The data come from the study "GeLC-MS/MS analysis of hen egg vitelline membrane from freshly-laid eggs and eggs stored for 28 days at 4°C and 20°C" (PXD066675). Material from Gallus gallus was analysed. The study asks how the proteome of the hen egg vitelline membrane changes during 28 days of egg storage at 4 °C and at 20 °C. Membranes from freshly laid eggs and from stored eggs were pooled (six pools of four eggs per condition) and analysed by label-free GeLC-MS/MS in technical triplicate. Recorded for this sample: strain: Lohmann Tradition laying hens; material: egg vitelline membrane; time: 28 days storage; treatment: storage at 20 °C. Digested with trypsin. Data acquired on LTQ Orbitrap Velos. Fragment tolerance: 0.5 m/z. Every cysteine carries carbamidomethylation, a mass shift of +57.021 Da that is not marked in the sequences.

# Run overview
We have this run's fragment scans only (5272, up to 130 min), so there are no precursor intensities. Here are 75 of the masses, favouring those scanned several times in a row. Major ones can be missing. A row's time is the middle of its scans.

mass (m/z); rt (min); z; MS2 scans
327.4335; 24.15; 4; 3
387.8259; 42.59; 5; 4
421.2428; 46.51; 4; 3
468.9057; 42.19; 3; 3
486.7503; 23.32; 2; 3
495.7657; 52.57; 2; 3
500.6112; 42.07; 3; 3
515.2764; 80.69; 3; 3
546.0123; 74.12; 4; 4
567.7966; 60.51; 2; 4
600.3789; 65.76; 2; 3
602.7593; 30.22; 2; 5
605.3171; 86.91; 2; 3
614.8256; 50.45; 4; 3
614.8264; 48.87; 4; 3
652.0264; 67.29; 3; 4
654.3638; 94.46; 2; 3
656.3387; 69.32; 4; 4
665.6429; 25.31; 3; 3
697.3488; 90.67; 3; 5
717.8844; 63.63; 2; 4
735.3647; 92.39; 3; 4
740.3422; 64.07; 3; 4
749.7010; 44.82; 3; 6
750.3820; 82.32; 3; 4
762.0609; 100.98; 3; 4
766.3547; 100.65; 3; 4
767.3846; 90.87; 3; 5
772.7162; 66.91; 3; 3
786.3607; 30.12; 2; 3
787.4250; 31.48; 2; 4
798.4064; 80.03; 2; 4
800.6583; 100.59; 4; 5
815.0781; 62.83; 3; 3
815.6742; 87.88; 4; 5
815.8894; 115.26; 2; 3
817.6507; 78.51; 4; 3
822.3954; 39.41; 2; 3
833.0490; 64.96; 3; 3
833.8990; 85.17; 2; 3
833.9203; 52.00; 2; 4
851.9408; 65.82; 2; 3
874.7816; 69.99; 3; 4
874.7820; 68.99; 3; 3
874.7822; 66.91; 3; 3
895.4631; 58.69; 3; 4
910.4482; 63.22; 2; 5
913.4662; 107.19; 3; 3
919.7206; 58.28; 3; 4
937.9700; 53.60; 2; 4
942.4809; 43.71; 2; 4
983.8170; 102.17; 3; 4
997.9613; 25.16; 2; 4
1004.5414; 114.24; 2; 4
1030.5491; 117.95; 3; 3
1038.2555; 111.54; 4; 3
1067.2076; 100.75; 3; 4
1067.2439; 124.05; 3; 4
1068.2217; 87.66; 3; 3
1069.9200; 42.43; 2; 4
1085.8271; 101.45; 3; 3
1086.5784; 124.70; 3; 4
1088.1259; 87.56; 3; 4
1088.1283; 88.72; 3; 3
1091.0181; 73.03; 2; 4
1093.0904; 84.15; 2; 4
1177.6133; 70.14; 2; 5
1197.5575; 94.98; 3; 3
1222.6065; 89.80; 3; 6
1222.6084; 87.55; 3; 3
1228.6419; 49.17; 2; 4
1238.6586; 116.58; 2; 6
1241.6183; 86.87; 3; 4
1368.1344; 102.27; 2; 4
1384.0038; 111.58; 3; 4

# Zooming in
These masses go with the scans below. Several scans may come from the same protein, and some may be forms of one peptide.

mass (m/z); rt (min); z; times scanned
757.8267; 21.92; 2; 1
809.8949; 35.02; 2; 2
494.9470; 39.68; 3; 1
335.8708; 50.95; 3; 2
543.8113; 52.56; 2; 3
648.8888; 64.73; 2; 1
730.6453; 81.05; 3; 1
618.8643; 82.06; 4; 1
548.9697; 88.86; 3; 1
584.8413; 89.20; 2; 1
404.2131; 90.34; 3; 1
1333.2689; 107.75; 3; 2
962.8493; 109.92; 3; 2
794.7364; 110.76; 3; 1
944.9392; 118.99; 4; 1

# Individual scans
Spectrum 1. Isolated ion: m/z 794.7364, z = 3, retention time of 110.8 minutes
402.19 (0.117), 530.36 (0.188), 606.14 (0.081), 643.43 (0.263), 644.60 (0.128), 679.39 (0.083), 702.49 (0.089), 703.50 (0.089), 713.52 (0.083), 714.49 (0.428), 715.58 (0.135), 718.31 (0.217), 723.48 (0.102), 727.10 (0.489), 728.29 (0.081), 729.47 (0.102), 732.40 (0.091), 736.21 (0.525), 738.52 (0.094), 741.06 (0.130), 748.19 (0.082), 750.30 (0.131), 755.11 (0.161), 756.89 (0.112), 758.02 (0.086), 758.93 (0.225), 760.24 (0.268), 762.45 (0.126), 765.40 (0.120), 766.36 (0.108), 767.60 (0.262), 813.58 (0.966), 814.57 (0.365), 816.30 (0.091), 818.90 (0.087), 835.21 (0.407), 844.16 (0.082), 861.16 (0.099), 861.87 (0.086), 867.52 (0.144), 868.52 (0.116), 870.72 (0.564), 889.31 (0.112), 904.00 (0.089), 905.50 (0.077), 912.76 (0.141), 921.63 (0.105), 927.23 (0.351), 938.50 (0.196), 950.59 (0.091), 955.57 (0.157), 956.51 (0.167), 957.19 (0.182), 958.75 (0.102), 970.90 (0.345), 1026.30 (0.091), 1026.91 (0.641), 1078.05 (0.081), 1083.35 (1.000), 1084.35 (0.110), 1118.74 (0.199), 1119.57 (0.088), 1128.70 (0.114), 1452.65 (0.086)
Putative IDs:
- QQN[+0.9840]AYGGFASTQDTVVALQALAK [0.35]
- Q[+0.9840]QNAYGGFASTQDTVVALQALAK [0.30]
- QQ[+0.9840]NAYGGFASTQDTVVALQALAK [0.15]
- QQNAYGGFASTQ[+0.9840]DTVVALQALAK [0.10]
The peaks do not settle the modification site.
Source protein: Alpha-2-macroglobulin like 1 (A2ML1, A0A8V0ZQ48)
Identified fragments under the best match: 402.19 y4; 530.36 y5; 643.43 y6; 644.60 y6+i; 679.39 y13^2; 714.49 y7; 715.58 y7+i; 727.10 b14-H2O^2; 736.21 b14^2; 813.58 y8; 814.57 y8+i; 835.21 b16^2; 867.52 b8; 870.72 b17^2; 889.31 y18^2; 912.76 y9; 927.23 b18^2; 938.50 b9; 970.90 y19^2; 1026.91 b20^2; 1083.35 b21^2; 1118.74 b22^2 or y22-H2O^2; 1128.70 y11; 1452.65 b14-H2O

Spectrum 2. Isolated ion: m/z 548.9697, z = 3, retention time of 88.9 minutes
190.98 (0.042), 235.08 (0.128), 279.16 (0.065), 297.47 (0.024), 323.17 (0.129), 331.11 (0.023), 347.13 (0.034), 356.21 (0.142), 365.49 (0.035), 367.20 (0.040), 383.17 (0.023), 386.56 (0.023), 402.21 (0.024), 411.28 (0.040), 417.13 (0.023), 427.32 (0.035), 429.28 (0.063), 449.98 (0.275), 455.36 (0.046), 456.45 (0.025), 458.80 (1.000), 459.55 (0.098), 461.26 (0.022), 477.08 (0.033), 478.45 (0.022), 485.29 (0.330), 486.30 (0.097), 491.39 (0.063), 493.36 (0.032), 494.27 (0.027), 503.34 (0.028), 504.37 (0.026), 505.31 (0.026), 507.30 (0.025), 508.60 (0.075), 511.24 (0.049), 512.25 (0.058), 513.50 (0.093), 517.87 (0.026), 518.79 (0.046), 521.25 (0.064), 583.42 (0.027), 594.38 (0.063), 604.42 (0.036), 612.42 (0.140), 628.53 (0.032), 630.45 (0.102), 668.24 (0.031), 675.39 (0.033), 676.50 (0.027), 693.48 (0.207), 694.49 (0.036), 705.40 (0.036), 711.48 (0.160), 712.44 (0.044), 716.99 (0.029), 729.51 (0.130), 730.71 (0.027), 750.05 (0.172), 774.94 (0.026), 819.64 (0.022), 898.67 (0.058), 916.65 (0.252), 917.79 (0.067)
Putative IDs:
- QTVTVTVPNTITGWK [0.90]
Source protein: Alpha-2-macroglobulin like 1 (A2ML1, A0A8V0ZQ48)
Identified fragments: 356.21 b7-H2O^2; 449.98 y8-H2O^2; 458.80 y8^2; 491.39 y4; 604.42 y5; 612.42 b6-H2O; 630.45 b6; 705.40 y6; 711.48 b7-H2O; 712.44 b7-H2O+i; 729.51 b7; 750.05 b14^2 or y14-H2O^2; 819.64 y7; 916.65 y8; 917.79 y8+i

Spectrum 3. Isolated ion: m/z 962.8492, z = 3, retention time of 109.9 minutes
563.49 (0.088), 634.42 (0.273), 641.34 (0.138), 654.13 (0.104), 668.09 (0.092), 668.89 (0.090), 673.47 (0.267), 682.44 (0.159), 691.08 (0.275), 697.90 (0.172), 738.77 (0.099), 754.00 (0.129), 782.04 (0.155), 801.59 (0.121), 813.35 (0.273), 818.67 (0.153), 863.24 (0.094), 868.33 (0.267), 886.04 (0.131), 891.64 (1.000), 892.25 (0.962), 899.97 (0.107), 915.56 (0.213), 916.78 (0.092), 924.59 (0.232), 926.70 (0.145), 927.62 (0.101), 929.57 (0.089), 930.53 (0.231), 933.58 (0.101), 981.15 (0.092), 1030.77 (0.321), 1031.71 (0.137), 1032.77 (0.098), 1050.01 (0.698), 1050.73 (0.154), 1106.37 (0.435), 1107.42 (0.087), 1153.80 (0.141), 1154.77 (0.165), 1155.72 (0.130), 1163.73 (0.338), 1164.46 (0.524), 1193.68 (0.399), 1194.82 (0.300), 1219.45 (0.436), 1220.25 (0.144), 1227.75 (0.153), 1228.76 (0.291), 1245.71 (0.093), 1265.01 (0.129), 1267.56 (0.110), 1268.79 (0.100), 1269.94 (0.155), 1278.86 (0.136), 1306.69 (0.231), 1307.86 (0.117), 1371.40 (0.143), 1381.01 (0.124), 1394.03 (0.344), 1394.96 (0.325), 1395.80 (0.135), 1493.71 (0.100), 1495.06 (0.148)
Putative IDs:
- VDAFQDLHNLNLLSLYDNKLQTIAK [0.99]
Source protein: Slit homolog 2 protein (SLIT2, A0A8V0Y6V4)
Identified fragments: 634.42 b11^2; 654.13 y11^2; 673.47 y6; 691.08 b12^2; 754.00 y13^2; 782.04 b14-H2O^2; 801.59 y7; 891.64 y23^3; 915.56 y8; 981.15 y17^2; 1030.77 y9; 1031.71 y9+i; 1050.01 y18^2; 1106.37 y19^2; 1163.73 y20^2; 1164.46 b20^2; 1193.68 y10; 1194.82 y10+i; 1227.75 y21^2; 1267.56 b11; 1278.86 b22^2; 1306.69 y11; 1307.86 y11+i; 1394.03 y24^2 or y12; 1493.71 b13

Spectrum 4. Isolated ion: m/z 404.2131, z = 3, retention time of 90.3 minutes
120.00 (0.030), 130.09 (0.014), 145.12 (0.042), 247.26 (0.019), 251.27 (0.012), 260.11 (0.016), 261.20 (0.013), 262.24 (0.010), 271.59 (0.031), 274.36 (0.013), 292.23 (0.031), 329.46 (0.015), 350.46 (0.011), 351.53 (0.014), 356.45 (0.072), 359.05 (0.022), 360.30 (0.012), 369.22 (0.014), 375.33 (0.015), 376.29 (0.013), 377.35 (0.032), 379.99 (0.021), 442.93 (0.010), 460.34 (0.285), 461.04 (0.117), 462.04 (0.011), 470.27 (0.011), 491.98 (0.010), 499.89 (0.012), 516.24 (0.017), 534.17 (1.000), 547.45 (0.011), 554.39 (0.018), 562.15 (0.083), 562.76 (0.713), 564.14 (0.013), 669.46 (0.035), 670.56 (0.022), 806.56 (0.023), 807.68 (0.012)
Putative IDs:
- SGFLHDFFIK [0.99]
Source protein: Bactericidal permeability-increasing protein (BPIFCB, A0A8V0YZ43)
Identified fragments: 120.00 F immonium; 145.12 b2; 271.59 b5^2; 292.23 b3; 356.45 y8^3; 377.35 a4; 460.34 y7^2; 534.17 y8^2; 562.76 y9^2; 669.46 y5; 806.56 y6; 807.68 y6+i

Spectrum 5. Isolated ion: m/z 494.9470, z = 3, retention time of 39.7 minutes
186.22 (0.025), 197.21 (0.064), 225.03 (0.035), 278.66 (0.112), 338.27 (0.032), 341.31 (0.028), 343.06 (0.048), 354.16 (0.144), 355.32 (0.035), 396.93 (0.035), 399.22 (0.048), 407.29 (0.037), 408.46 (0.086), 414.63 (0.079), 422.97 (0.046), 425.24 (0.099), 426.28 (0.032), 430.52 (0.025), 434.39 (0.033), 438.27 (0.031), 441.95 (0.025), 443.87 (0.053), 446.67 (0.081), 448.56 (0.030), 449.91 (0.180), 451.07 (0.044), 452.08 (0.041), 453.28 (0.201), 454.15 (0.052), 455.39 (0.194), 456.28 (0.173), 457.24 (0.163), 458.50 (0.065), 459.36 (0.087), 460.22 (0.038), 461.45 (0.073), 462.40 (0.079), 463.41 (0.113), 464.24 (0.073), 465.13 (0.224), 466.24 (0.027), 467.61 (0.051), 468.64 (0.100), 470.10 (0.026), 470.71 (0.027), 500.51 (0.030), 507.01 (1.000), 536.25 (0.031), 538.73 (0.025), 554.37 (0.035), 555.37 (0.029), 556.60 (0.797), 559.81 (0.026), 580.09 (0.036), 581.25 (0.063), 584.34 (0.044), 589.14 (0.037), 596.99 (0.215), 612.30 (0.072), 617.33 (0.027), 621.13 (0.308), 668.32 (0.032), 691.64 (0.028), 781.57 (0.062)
Putative IDs:
- EIEVTNLKPGQVR [0.99]
Source protein: Alpha-2-macroglobulin like 1 (A2ML1, A0A8V0ZQ48)
Identified fragments: 278.66 y5^2; 354.16 b3-H2O; 355.32 b3-H2O+i; 453.28 b4-H2O; 454.15 b4-H2O+i; 455.39 b8-H2O^2; 459.36 y4; 507.01 y9^2; 556.60 y10^2; 621.13 y11^2

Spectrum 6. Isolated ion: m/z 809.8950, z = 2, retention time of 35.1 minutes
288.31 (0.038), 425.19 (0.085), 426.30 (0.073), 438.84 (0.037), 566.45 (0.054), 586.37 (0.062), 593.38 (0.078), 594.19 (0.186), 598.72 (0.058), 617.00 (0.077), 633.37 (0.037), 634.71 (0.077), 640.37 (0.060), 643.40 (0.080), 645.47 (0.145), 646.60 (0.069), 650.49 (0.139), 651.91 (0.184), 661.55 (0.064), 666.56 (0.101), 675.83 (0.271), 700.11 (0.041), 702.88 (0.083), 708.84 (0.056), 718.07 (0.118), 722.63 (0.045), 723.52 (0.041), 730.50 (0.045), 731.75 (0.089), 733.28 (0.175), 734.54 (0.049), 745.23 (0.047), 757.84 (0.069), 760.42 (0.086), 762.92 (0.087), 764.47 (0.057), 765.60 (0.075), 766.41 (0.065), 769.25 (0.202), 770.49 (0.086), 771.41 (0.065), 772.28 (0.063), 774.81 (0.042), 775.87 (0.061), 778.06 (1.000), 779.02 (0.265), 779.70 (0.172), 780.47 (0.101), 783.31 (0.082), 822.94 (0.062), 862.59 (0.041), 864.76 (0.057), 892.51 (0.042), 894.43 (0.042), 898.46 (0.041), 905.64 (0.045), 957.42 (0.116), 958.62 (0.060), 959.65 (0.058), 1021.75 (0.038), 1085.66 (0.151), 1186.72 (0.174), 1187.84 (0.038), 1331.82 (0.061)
Putative IDs:
- VGLYTQCM[+15.9949]GPAHLR [0.99]
Source protein: Slit homolog 2 protein (SLIT2, A0A8V0Y6V4)
Identified fragments: 288.31 y2; 425.19 y3; 593.38 y5; 594.19 y10^2; 633.37 y6-NH3; 645.47 b6-NH3; 646.60 b6-NH3+i; 650.49 y6; 666.56 b12^2 or y11-H2O^2; 760.42 y13^2; 957.42 y8; 958.62 y8+i; 1085.66 y9; 1186.72 y10; 1187.84 y10+i

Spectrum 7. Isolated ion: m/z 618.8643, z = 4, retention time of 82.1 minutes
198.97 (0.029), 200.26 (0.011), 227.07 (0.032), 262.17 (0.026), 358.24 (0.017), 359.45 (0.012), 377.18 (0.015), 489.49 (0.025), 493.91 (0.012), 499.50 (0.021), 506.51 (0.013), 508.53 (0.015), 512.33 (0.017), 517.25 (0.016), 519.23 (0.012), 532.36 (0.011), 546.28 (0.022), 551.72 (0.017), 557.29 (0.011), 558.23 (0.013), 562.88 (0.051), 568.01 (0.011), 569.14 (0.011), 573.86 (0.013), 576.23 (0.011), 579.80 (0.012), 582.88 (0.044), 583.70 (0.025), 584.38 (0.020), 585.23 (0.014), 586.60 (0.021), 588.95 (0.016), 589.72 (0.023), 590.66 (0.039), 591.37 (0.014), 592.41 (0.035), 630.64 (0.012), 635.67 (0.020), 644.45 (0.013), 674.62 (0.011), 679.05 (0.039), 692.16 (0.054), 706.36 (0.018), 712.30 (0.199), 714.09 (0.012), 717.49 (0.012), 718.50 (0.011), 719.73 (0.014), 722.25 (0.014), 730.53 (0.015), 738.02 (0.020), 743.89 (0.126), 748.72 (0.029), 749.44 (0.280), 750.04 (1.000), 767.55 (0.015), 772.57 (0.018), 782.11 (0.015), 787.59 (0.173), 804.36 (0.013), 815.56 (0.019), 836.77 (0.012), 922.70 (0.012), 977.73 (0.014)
Putative IDs:
- LLLVRPEGVLIEKAHSSILCPK [0.99]
Source protein: Alpha-2-macroglobulin like 1 (A2ML1, A0A8V0ZQ48)
Identified fragments: 489.49 b9^2; 635.67 y11^2; 679.05 y18^3; 692.16 y12^2; 748.72 y13^2; 749.44 y20^3; 787.59 y21^3 or y7-NH3

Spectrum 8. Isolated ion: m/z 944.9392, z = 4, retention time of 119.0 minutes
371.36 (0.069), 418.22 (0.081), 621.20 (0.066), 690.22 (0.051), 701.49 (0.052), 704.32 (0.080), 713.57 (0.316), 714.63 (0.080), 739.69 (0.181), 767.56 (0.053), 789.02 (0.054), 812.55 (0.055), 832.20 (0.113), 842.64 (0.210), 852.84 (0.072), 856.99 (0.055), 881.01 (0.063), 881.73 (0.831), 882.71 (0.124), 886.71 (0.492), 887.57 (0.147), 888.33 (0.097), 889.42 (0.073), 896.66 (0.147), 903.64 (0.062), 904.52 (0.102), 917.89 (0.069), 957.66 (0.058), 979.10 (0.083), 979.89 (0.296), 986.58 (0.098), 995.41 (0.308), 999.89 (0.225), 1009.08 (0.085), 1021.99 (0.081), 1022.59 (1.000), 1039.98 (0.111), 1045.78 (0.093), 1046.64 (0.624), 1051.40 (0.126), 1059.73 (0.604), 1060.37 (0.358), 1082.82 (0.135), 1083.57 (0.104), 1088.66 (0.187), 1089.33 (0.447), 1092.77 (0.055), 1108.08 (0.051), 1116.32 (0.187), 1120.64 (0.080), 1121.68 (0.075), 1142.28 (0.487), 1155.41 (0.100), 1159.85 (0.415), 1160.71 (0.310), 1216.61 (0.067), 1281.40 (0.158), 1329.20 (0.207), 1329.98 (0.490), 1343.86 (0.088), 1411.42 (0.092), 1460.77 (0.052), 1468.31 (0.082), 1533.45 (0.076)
Putative IDs:
- [-17.0265]-QIECQAEDYPEISIEQVGQVVQCDVHYGLVCK [0.99]
Source protein: VWFD domain-containing protein (MUC5ACL, A0A8V0ZNE4)
Identified fragments: 690.22 y11^2; 713.57 b6; 714.63 b6+i; 739.69 y6; 789.02 y13^2; 842.64 b7; 881.73 y15^2; 886.71 y23^3; 957.66 b8; 995.41 y17^2; 999.89 b17-H2O^2; 1022.59 y26^3; 1059.73 y18^2; 1116.32 y19^2; 1120.64 b9; 1159.85 y20^2; 1329.20 y23^2; 1460.77 y12-NH3; 1468.31 y25^2

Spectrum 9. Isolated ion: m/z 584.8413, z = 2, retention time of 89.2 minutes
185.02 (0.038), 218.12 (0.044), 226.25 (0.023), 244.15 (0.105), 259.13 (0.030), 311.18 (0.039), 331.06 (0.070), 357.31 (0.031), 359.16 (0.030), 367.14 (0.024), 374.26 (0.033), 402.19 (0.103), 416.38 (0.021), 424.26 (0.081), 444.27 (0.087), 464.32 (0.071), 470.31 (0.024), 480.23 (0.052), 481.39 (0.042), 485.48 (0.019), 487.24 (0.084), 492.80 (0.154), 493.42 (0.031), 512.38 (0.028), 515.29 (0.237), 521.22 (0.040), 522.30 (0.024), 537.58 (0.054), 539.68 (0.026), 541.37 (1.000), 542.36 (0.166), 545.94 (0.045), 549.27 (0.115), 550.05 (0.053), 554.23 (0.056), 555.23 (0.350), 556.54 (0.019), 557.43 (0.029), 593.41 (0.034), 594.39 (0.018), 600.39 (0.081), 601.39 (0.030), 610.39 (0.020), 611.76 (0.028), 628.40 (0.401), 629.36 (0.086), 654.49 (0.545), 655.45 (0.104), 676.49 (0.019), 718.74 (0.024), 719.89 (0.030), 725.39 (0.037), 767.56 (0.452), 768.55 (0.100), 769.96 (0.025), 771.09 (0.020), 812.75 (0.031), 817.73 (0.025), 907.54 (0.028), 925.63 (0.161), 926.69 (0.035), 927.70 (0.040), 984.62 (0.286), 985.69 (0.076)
Putative IDs:
- ALGCIIPSLPK [0.99]
Source protein: Alpha-2-macroglobulin like 1 (A2ML1, A0A8V0ZQ48)
Identified fragments: 226.25 y2-H2O; 244.15 y2; 357.31 y3; 374.26 a4; 402.19 b4; 444.27 y4; 464.32 y8^2; 492.80 y9^2; 515.29 b5; 541.37 y5; 542.36 y5+i; 549.27 y10^2; 600.39 a6; 610.39 b6-H2O; 628.40 b6; 629.36 b6+i; 654.49 y6; 655.45 y6+i; 725.39 b7; 767.56 y7; 768.55 y7+i; 907.54 b9-H2O; 925.63 b9; 926.69 b9+i; 927.70 y8; 984.62 y9; 985.69 y9+i

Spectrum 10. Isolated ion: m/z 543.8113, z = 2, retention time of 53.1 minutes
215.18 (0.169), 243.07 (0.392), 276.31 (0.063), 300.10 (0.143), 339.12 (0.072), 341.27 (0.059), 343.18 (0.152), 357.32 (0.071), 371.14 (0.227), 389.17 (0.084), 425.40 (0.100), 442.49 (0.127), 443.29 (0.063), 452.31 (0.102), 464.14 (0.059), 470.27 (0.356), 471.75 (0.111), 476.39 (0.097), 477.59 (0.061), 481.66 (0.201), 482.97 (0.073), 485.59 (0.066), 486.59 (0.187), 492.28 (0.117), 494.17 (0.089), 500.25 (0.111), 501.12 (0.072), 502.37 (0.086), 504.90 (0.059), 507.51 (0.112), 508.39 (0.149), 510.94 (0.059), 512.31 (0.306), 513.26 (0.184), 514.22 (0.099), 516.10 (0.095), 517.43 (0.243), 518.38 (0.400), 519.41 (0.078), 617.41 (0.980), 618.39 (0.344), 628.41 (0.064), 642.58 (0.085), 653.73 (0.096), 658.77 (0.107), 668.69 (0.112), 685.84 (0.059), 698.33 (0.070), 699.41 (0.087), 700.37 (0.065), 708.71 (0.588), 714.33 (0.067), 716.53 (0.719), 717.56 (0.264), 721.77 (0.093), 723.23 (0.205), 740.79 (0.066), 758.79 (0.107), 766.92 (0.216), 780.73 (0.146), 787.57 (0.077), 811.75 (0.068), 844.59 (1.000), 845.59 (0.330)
Putative IDs:
- LEGAVVELTR [0.99]
Source protein: VWFD domain-containing protein (MUC5ACL, A0A8V0ZNE4)
Identified fragments: 215.18 a2; 243.07 b2; 276.31 y2; 300.10 b3; 343.18 a4; 371.14 b4; 389.17 y3; 452.31 b5-H2O; 470.27 b5; 500.25 y4-H2O; 518.38 y4; 519.41 y4+i; 617.41 y5; 618.39 y5+i; 699.41 y6-NH3; 716.53 y6; 717.56 y6+i; 787.57 y7; 844.59 y8; 845.59 y8+i

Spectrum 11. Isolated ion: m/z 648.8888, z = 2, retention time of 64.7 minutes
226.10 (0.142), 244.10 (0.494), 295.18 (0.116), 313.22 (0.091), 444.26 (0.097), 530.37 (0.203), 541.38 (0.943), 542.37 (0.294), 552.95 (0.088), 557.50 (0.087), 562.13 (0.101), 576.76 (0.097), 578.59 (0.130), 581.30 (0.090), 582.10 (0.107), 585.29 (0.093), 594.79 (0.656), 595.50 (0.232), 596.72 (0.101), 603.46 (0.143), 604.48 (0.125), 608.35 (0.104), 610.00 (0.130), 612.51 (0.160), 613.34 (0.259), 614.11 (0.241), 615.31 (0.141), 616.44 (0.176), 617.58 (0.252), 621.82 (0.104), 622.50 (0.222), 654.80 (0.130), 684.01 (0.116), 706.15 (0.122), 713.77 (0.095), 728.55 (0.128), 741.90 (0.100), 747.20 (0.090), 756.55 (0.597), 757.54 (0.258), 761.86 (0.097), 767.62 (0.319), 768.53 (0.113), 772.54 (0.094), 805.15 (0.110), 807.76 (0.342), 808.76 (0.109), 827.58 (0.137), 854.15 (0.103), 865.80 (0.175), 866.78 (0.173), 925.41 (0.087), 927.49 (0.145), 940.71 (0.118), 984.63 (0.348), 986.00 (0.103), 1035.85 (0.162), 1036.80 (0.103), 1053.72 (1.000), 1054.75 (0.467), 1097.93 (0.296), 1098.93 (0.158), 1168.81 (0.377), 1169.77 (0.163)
Against scan 9, the neutral mass is about 128.09 Da heavier. The peaks in common include scan 9's y2, y4, y5, y7, y8 and y9. Shifted by that mass: scan 9's b4 to 530.37 (b5 here), b6 to 756.55 (b7 here), b9 to 1053.72 (b10 here).
Putative IDs:
- KALGCIIPSLPK [0.99]
Source protein: Alpha-2-macroglobulin like 1 (A2ML1, A0A8V0ZQ48)
Identified fragments: 244.10 y2; 313.22 b3; 444.26 y4; 530.37 b5; 541.38 y5; 542.37 y5+i; 728.55 a7; 756.55 b7; 757.54 b7+i; 767.62 y7; 768.53 y7+i; 927.49 y8; 940.71 b9; 984.63 y9; 1053.72 b10; 1054.75 b10+i; 1168.81 y11; 1169.77 y11+i

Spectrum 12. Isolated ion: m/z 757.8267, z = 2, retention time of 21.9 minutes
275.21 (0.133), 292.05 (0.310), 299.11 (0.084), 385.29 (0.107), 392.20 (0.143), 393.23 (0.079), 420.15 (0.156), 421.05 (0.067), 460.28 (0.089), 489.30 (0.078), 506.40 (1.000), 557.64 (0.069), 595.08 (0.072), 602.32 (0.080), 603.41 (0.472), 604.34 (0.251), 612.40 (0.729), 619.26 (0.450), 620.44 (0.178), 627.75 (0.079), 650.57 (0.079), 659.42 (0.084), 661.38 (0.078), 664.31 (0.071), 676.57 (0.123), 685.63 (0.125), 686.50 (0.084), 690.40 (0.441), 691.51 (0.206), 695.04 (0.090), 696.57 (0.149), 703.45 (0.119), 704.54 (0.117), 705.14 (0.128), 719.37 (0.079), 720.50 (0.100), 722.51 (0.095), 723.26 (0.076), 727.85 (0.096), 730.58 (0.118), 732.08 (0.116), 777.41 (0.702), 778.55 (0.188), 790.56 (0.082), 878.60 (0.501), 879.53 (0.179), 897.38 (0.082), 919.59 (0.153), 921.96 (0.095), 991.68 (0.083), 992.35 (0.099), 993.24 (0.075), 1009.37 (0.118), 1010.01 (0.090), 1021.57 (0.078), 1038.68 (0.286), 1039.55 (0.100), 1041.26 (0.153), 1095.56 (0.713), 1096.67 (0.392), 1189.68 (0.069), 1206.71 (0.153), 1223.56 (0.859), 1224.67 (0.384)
Putative IDs:
- YQQGCTSALNCGR [0.99]
Source protein: HEP21 secreted LY6/PLAUR domain containing, MHCB region (HEP21, E6N1V2)
Identified fragments: 275.21 b2-NH3; 292.05 b2; 392.20 y3 or a3; 420.15 b3; 460.28 b4-NH3; 489.30 y4-NH3; 506.40 y4; 602.32 y5-NH3; 612.40 y11^2; 619.26 y5; 620.44 y5+i; 676.57 y12^2; 690.40 y6; 691.51 y6+i; 777.41 y7; 778.55 y7+i; 878.60 y8; 879.53 y8+i; 992.35 b9-NH3; 993.24 b9-NH3+i; 1009.37 b9; 1021.57 y9-NH3; 1038.68 y9; 1039.55 y9+i; 1095.56 y10; 1096.67 y10+i; 1223.56 y11; 1224.67 y11+i

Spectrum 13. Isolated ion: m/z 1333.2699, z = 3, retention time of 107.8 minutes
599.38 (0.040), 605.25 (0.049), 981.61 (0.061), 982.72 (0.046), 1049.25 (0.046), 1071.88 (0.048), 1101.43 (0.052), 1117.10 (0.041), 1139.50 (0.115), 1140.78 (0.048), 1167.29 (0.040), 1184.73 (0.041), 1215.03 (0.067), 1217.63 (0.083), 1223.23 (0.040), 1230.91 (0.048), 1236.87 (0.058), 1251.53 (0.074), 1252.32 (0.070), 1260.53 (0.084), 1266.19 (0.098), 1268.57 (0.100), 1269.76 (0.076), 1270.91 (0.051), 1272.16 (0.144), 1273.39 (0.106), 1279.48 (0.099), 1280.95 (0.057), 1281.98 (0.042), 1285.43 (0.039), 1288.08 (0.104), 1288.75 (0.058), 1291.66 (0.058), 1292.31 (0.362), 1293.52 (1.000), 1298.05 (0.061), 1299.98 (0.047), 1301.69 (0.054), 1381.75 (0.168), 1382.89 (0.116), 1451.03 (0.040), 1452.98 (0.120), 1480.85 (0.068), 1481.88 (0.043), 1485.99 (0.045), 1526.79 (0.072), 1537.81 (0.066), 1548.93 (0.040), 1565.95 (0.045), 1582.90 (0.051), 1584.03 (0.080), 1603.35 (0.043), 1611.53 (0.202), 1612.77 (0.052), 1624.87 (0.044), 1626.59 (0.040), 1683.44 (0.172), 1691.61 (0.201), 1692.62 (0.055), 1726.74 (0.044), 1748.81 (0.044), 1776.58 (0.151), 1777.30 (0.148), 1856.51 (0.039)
Putative IDs:
- GQTCGLCGNFNDIQTDDFKTTSGVIEGTSAAFGNTWK [0.90]
Source protein: VWFD domain-containing protein (MUC5ACL, A0A8V0ZNE4)
Identified fragments: 599.38 b6-H2O; 605.25 y5; 981.61 y9; 982.72 y9+i; 1139.50 y11; 1268.57 y12; 1269.76 y12+i; 1381.75 y13; 1382.89 y13+i; 1480.85 y14; 1481.88 y14+i; 1537.81 y15; 1582.90 y29^2; 1611.53 y30^2; 1624.87 y16; 1691.61 y31^2; 1776.58 y33^2; 1856.51 y34^2

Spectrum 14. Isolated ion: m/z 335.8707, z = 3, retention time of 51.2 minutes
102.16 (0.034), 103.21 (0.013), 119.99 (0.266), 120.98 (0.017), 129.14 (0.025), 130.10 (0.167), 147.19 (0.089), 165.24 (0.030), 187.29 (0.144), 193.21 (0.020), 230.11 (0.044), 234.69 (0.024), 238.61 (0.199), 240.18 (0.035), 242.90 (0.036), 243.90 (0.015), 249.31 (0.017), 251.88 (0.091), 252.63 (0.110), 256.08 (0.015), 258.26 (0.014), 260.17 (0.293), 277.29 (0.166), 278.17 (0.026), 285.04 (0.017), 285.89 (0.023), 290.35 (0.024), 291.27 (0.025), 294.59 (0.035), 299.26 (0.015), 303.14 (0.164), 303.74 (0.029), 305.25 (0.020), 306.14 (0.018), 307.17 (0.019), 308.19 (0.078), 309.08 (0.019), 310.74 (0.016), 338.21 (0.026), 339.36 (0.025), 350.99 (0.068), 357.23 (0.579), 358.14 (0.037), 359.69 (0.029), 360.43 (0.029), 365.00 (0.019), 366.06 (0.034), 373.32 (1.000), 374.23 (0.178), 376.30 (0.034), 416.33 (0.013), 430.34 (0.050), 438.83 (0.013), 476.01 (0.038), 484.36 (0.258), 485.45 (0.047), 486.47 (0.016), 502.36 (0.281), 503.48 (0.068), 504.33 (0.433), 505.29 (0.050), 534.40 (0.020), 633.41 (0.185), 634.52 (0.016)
Putative IDs:
- KEVFELLK [0.99]
Source protein: Uromodulin (UMOD, A0A8V0ZX78)
Identified fragments: 119.99 F immonium; 129.14 y1-H2O; 147.19 y1; 187.29 y3^2; 230.11 a2; 240.18 b2-H2O; 251.88 y4^2; 252.63 b4^2; 260.17 y2; 357.23 b3; 358.14 b3+i; 373.32 y3; 374.23 y3+i; 484.36 y4-H2O; 485.45 y4-H2O+i; 502.36 y4; 503.48 y4+i; 504.33 b4; 505.29 b4+i; 633.41 b5; 634.52 b5+i

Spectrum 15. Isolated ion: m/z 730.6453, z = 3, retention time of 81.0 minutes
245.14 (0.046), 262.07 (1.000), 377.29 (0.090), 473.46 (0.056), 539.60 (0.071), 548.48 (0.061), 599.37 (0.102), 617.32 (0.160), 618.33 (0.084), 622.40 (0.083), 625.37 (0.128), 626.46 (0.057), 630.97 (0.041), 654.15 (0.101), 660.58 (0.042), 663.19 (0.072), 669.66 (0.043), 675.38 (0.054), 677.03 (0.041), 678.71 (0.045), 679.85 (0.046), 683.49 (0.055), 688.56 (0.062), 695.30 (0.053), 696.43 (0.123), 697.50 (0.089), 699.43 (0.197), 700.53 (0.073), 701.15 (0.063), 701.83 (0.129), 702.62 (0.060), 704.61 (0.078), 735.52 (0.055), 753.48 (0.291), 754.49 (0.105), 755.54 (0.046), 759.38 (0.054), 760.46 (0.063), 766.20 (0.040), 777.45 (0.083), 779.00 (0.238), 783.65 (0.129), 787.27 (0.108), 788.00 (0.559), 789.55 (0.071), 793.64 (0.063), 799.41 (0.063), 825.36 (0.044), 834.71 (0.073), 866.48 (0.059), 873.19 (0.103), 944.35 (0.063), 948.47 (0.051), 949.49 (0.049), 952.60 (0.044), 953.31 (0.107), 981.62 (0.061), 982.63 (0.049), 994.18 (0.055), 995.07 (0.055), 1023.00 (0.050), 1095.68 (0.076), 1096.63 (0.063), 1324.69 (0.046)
Putative IDs:
- GQTCGLCGNFNDIQTDDFK [0.99]
Source protein: VWFD domain-containing protein (MUC5ACL, A0A8V0ZNE4)
Identified fragments: 377.29 y6^2; 599.37 b6-H2O; 617.32 b6; 618.33 b6+i; 625.37 y5; 626.46 y5+i; 654.15 b12-H2O^2; 735.52 y6-H2O; 753.48 y6; 754.49 y6+i; 759.38 b7-H2O; 760.46 b7-NH3; 777.45 b7; 783.65 b14^2; 787.27 y13^2; 866.48 y7; 948.47 b9; 952.60 y16^2; 981.62 y8; 982.63 y8+i; 1324.69 b12

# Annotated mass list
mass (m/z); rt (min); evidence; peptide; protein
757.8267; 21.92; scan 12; YQQGCTSALNCGR; HEP21
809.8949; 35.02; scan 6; VGLYTQCM[+15.9949]GPAHLR; SLIT2
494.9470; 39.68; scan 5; EIEVTNLKPGQVR; A2ML1
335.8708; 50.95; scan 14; KEVFELLK; UMOD
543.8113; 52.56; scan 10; LEGAVVELTR; MUC5ACL
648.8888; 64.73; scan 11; KALGCIIPSLPK; A2ML1
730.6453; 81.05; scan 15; GQTCGLCGNFNDIQTDDFK; MUC5ACL
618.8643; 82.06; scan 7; LLLVRPEGVLIEKAHSSILCPK; A2ML1
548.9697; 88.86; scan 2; QTVTVTVPNTITGWK; A2ML1
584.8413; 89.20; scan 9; ALGCIIPSLPK; A2ML1
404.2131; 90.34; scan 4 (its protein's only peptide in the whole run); SGFLHDFFIK; BPIFCB (rests on one peptide)
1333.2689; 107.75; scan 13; GQTCGLCGNFNDIQTDDFKTTSGVIEGTSAAFGNTWK; MUC5ACL
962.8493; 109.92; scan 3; VDAFQDLHNLNLLSLYDNKLQTIAK; SLIT2
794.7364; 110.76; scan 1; QQN[+0.9840]AYGGFASTQDTVVALQALAK (site uncertain); A2ML1
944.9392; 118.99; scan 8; [-17.0265]-QIECQAEDYPEISIEQVGQVVQCDVHYGLVCK; MUC5ACL

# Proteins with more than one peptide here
- Scans 1, 2, 5, 7, 9 and 11: 6 peptides of Alpha-2-macroglobulin like 1 (A2ML1, A0A8V0ZQ48). These scans cover residues 325-339, 474-495, 694-705, 803-825 and 996-1008 of its 1028 residues.
- Scans 3 and 6: 2 peptides of Slit homolog 2 protein (SLIT2, A0A8V0Y6V4). These scans cover residues 229-242 and 392-416 of its 1533 residues.
- Scans 8, 10, 13 and 15: 4 peptides of VWFD domain-containing protein (MUC5ACL, A0A8V0ZNE4). These scans cover residues 142-151, 569-605 and 1946-1977 of its 2139 residues.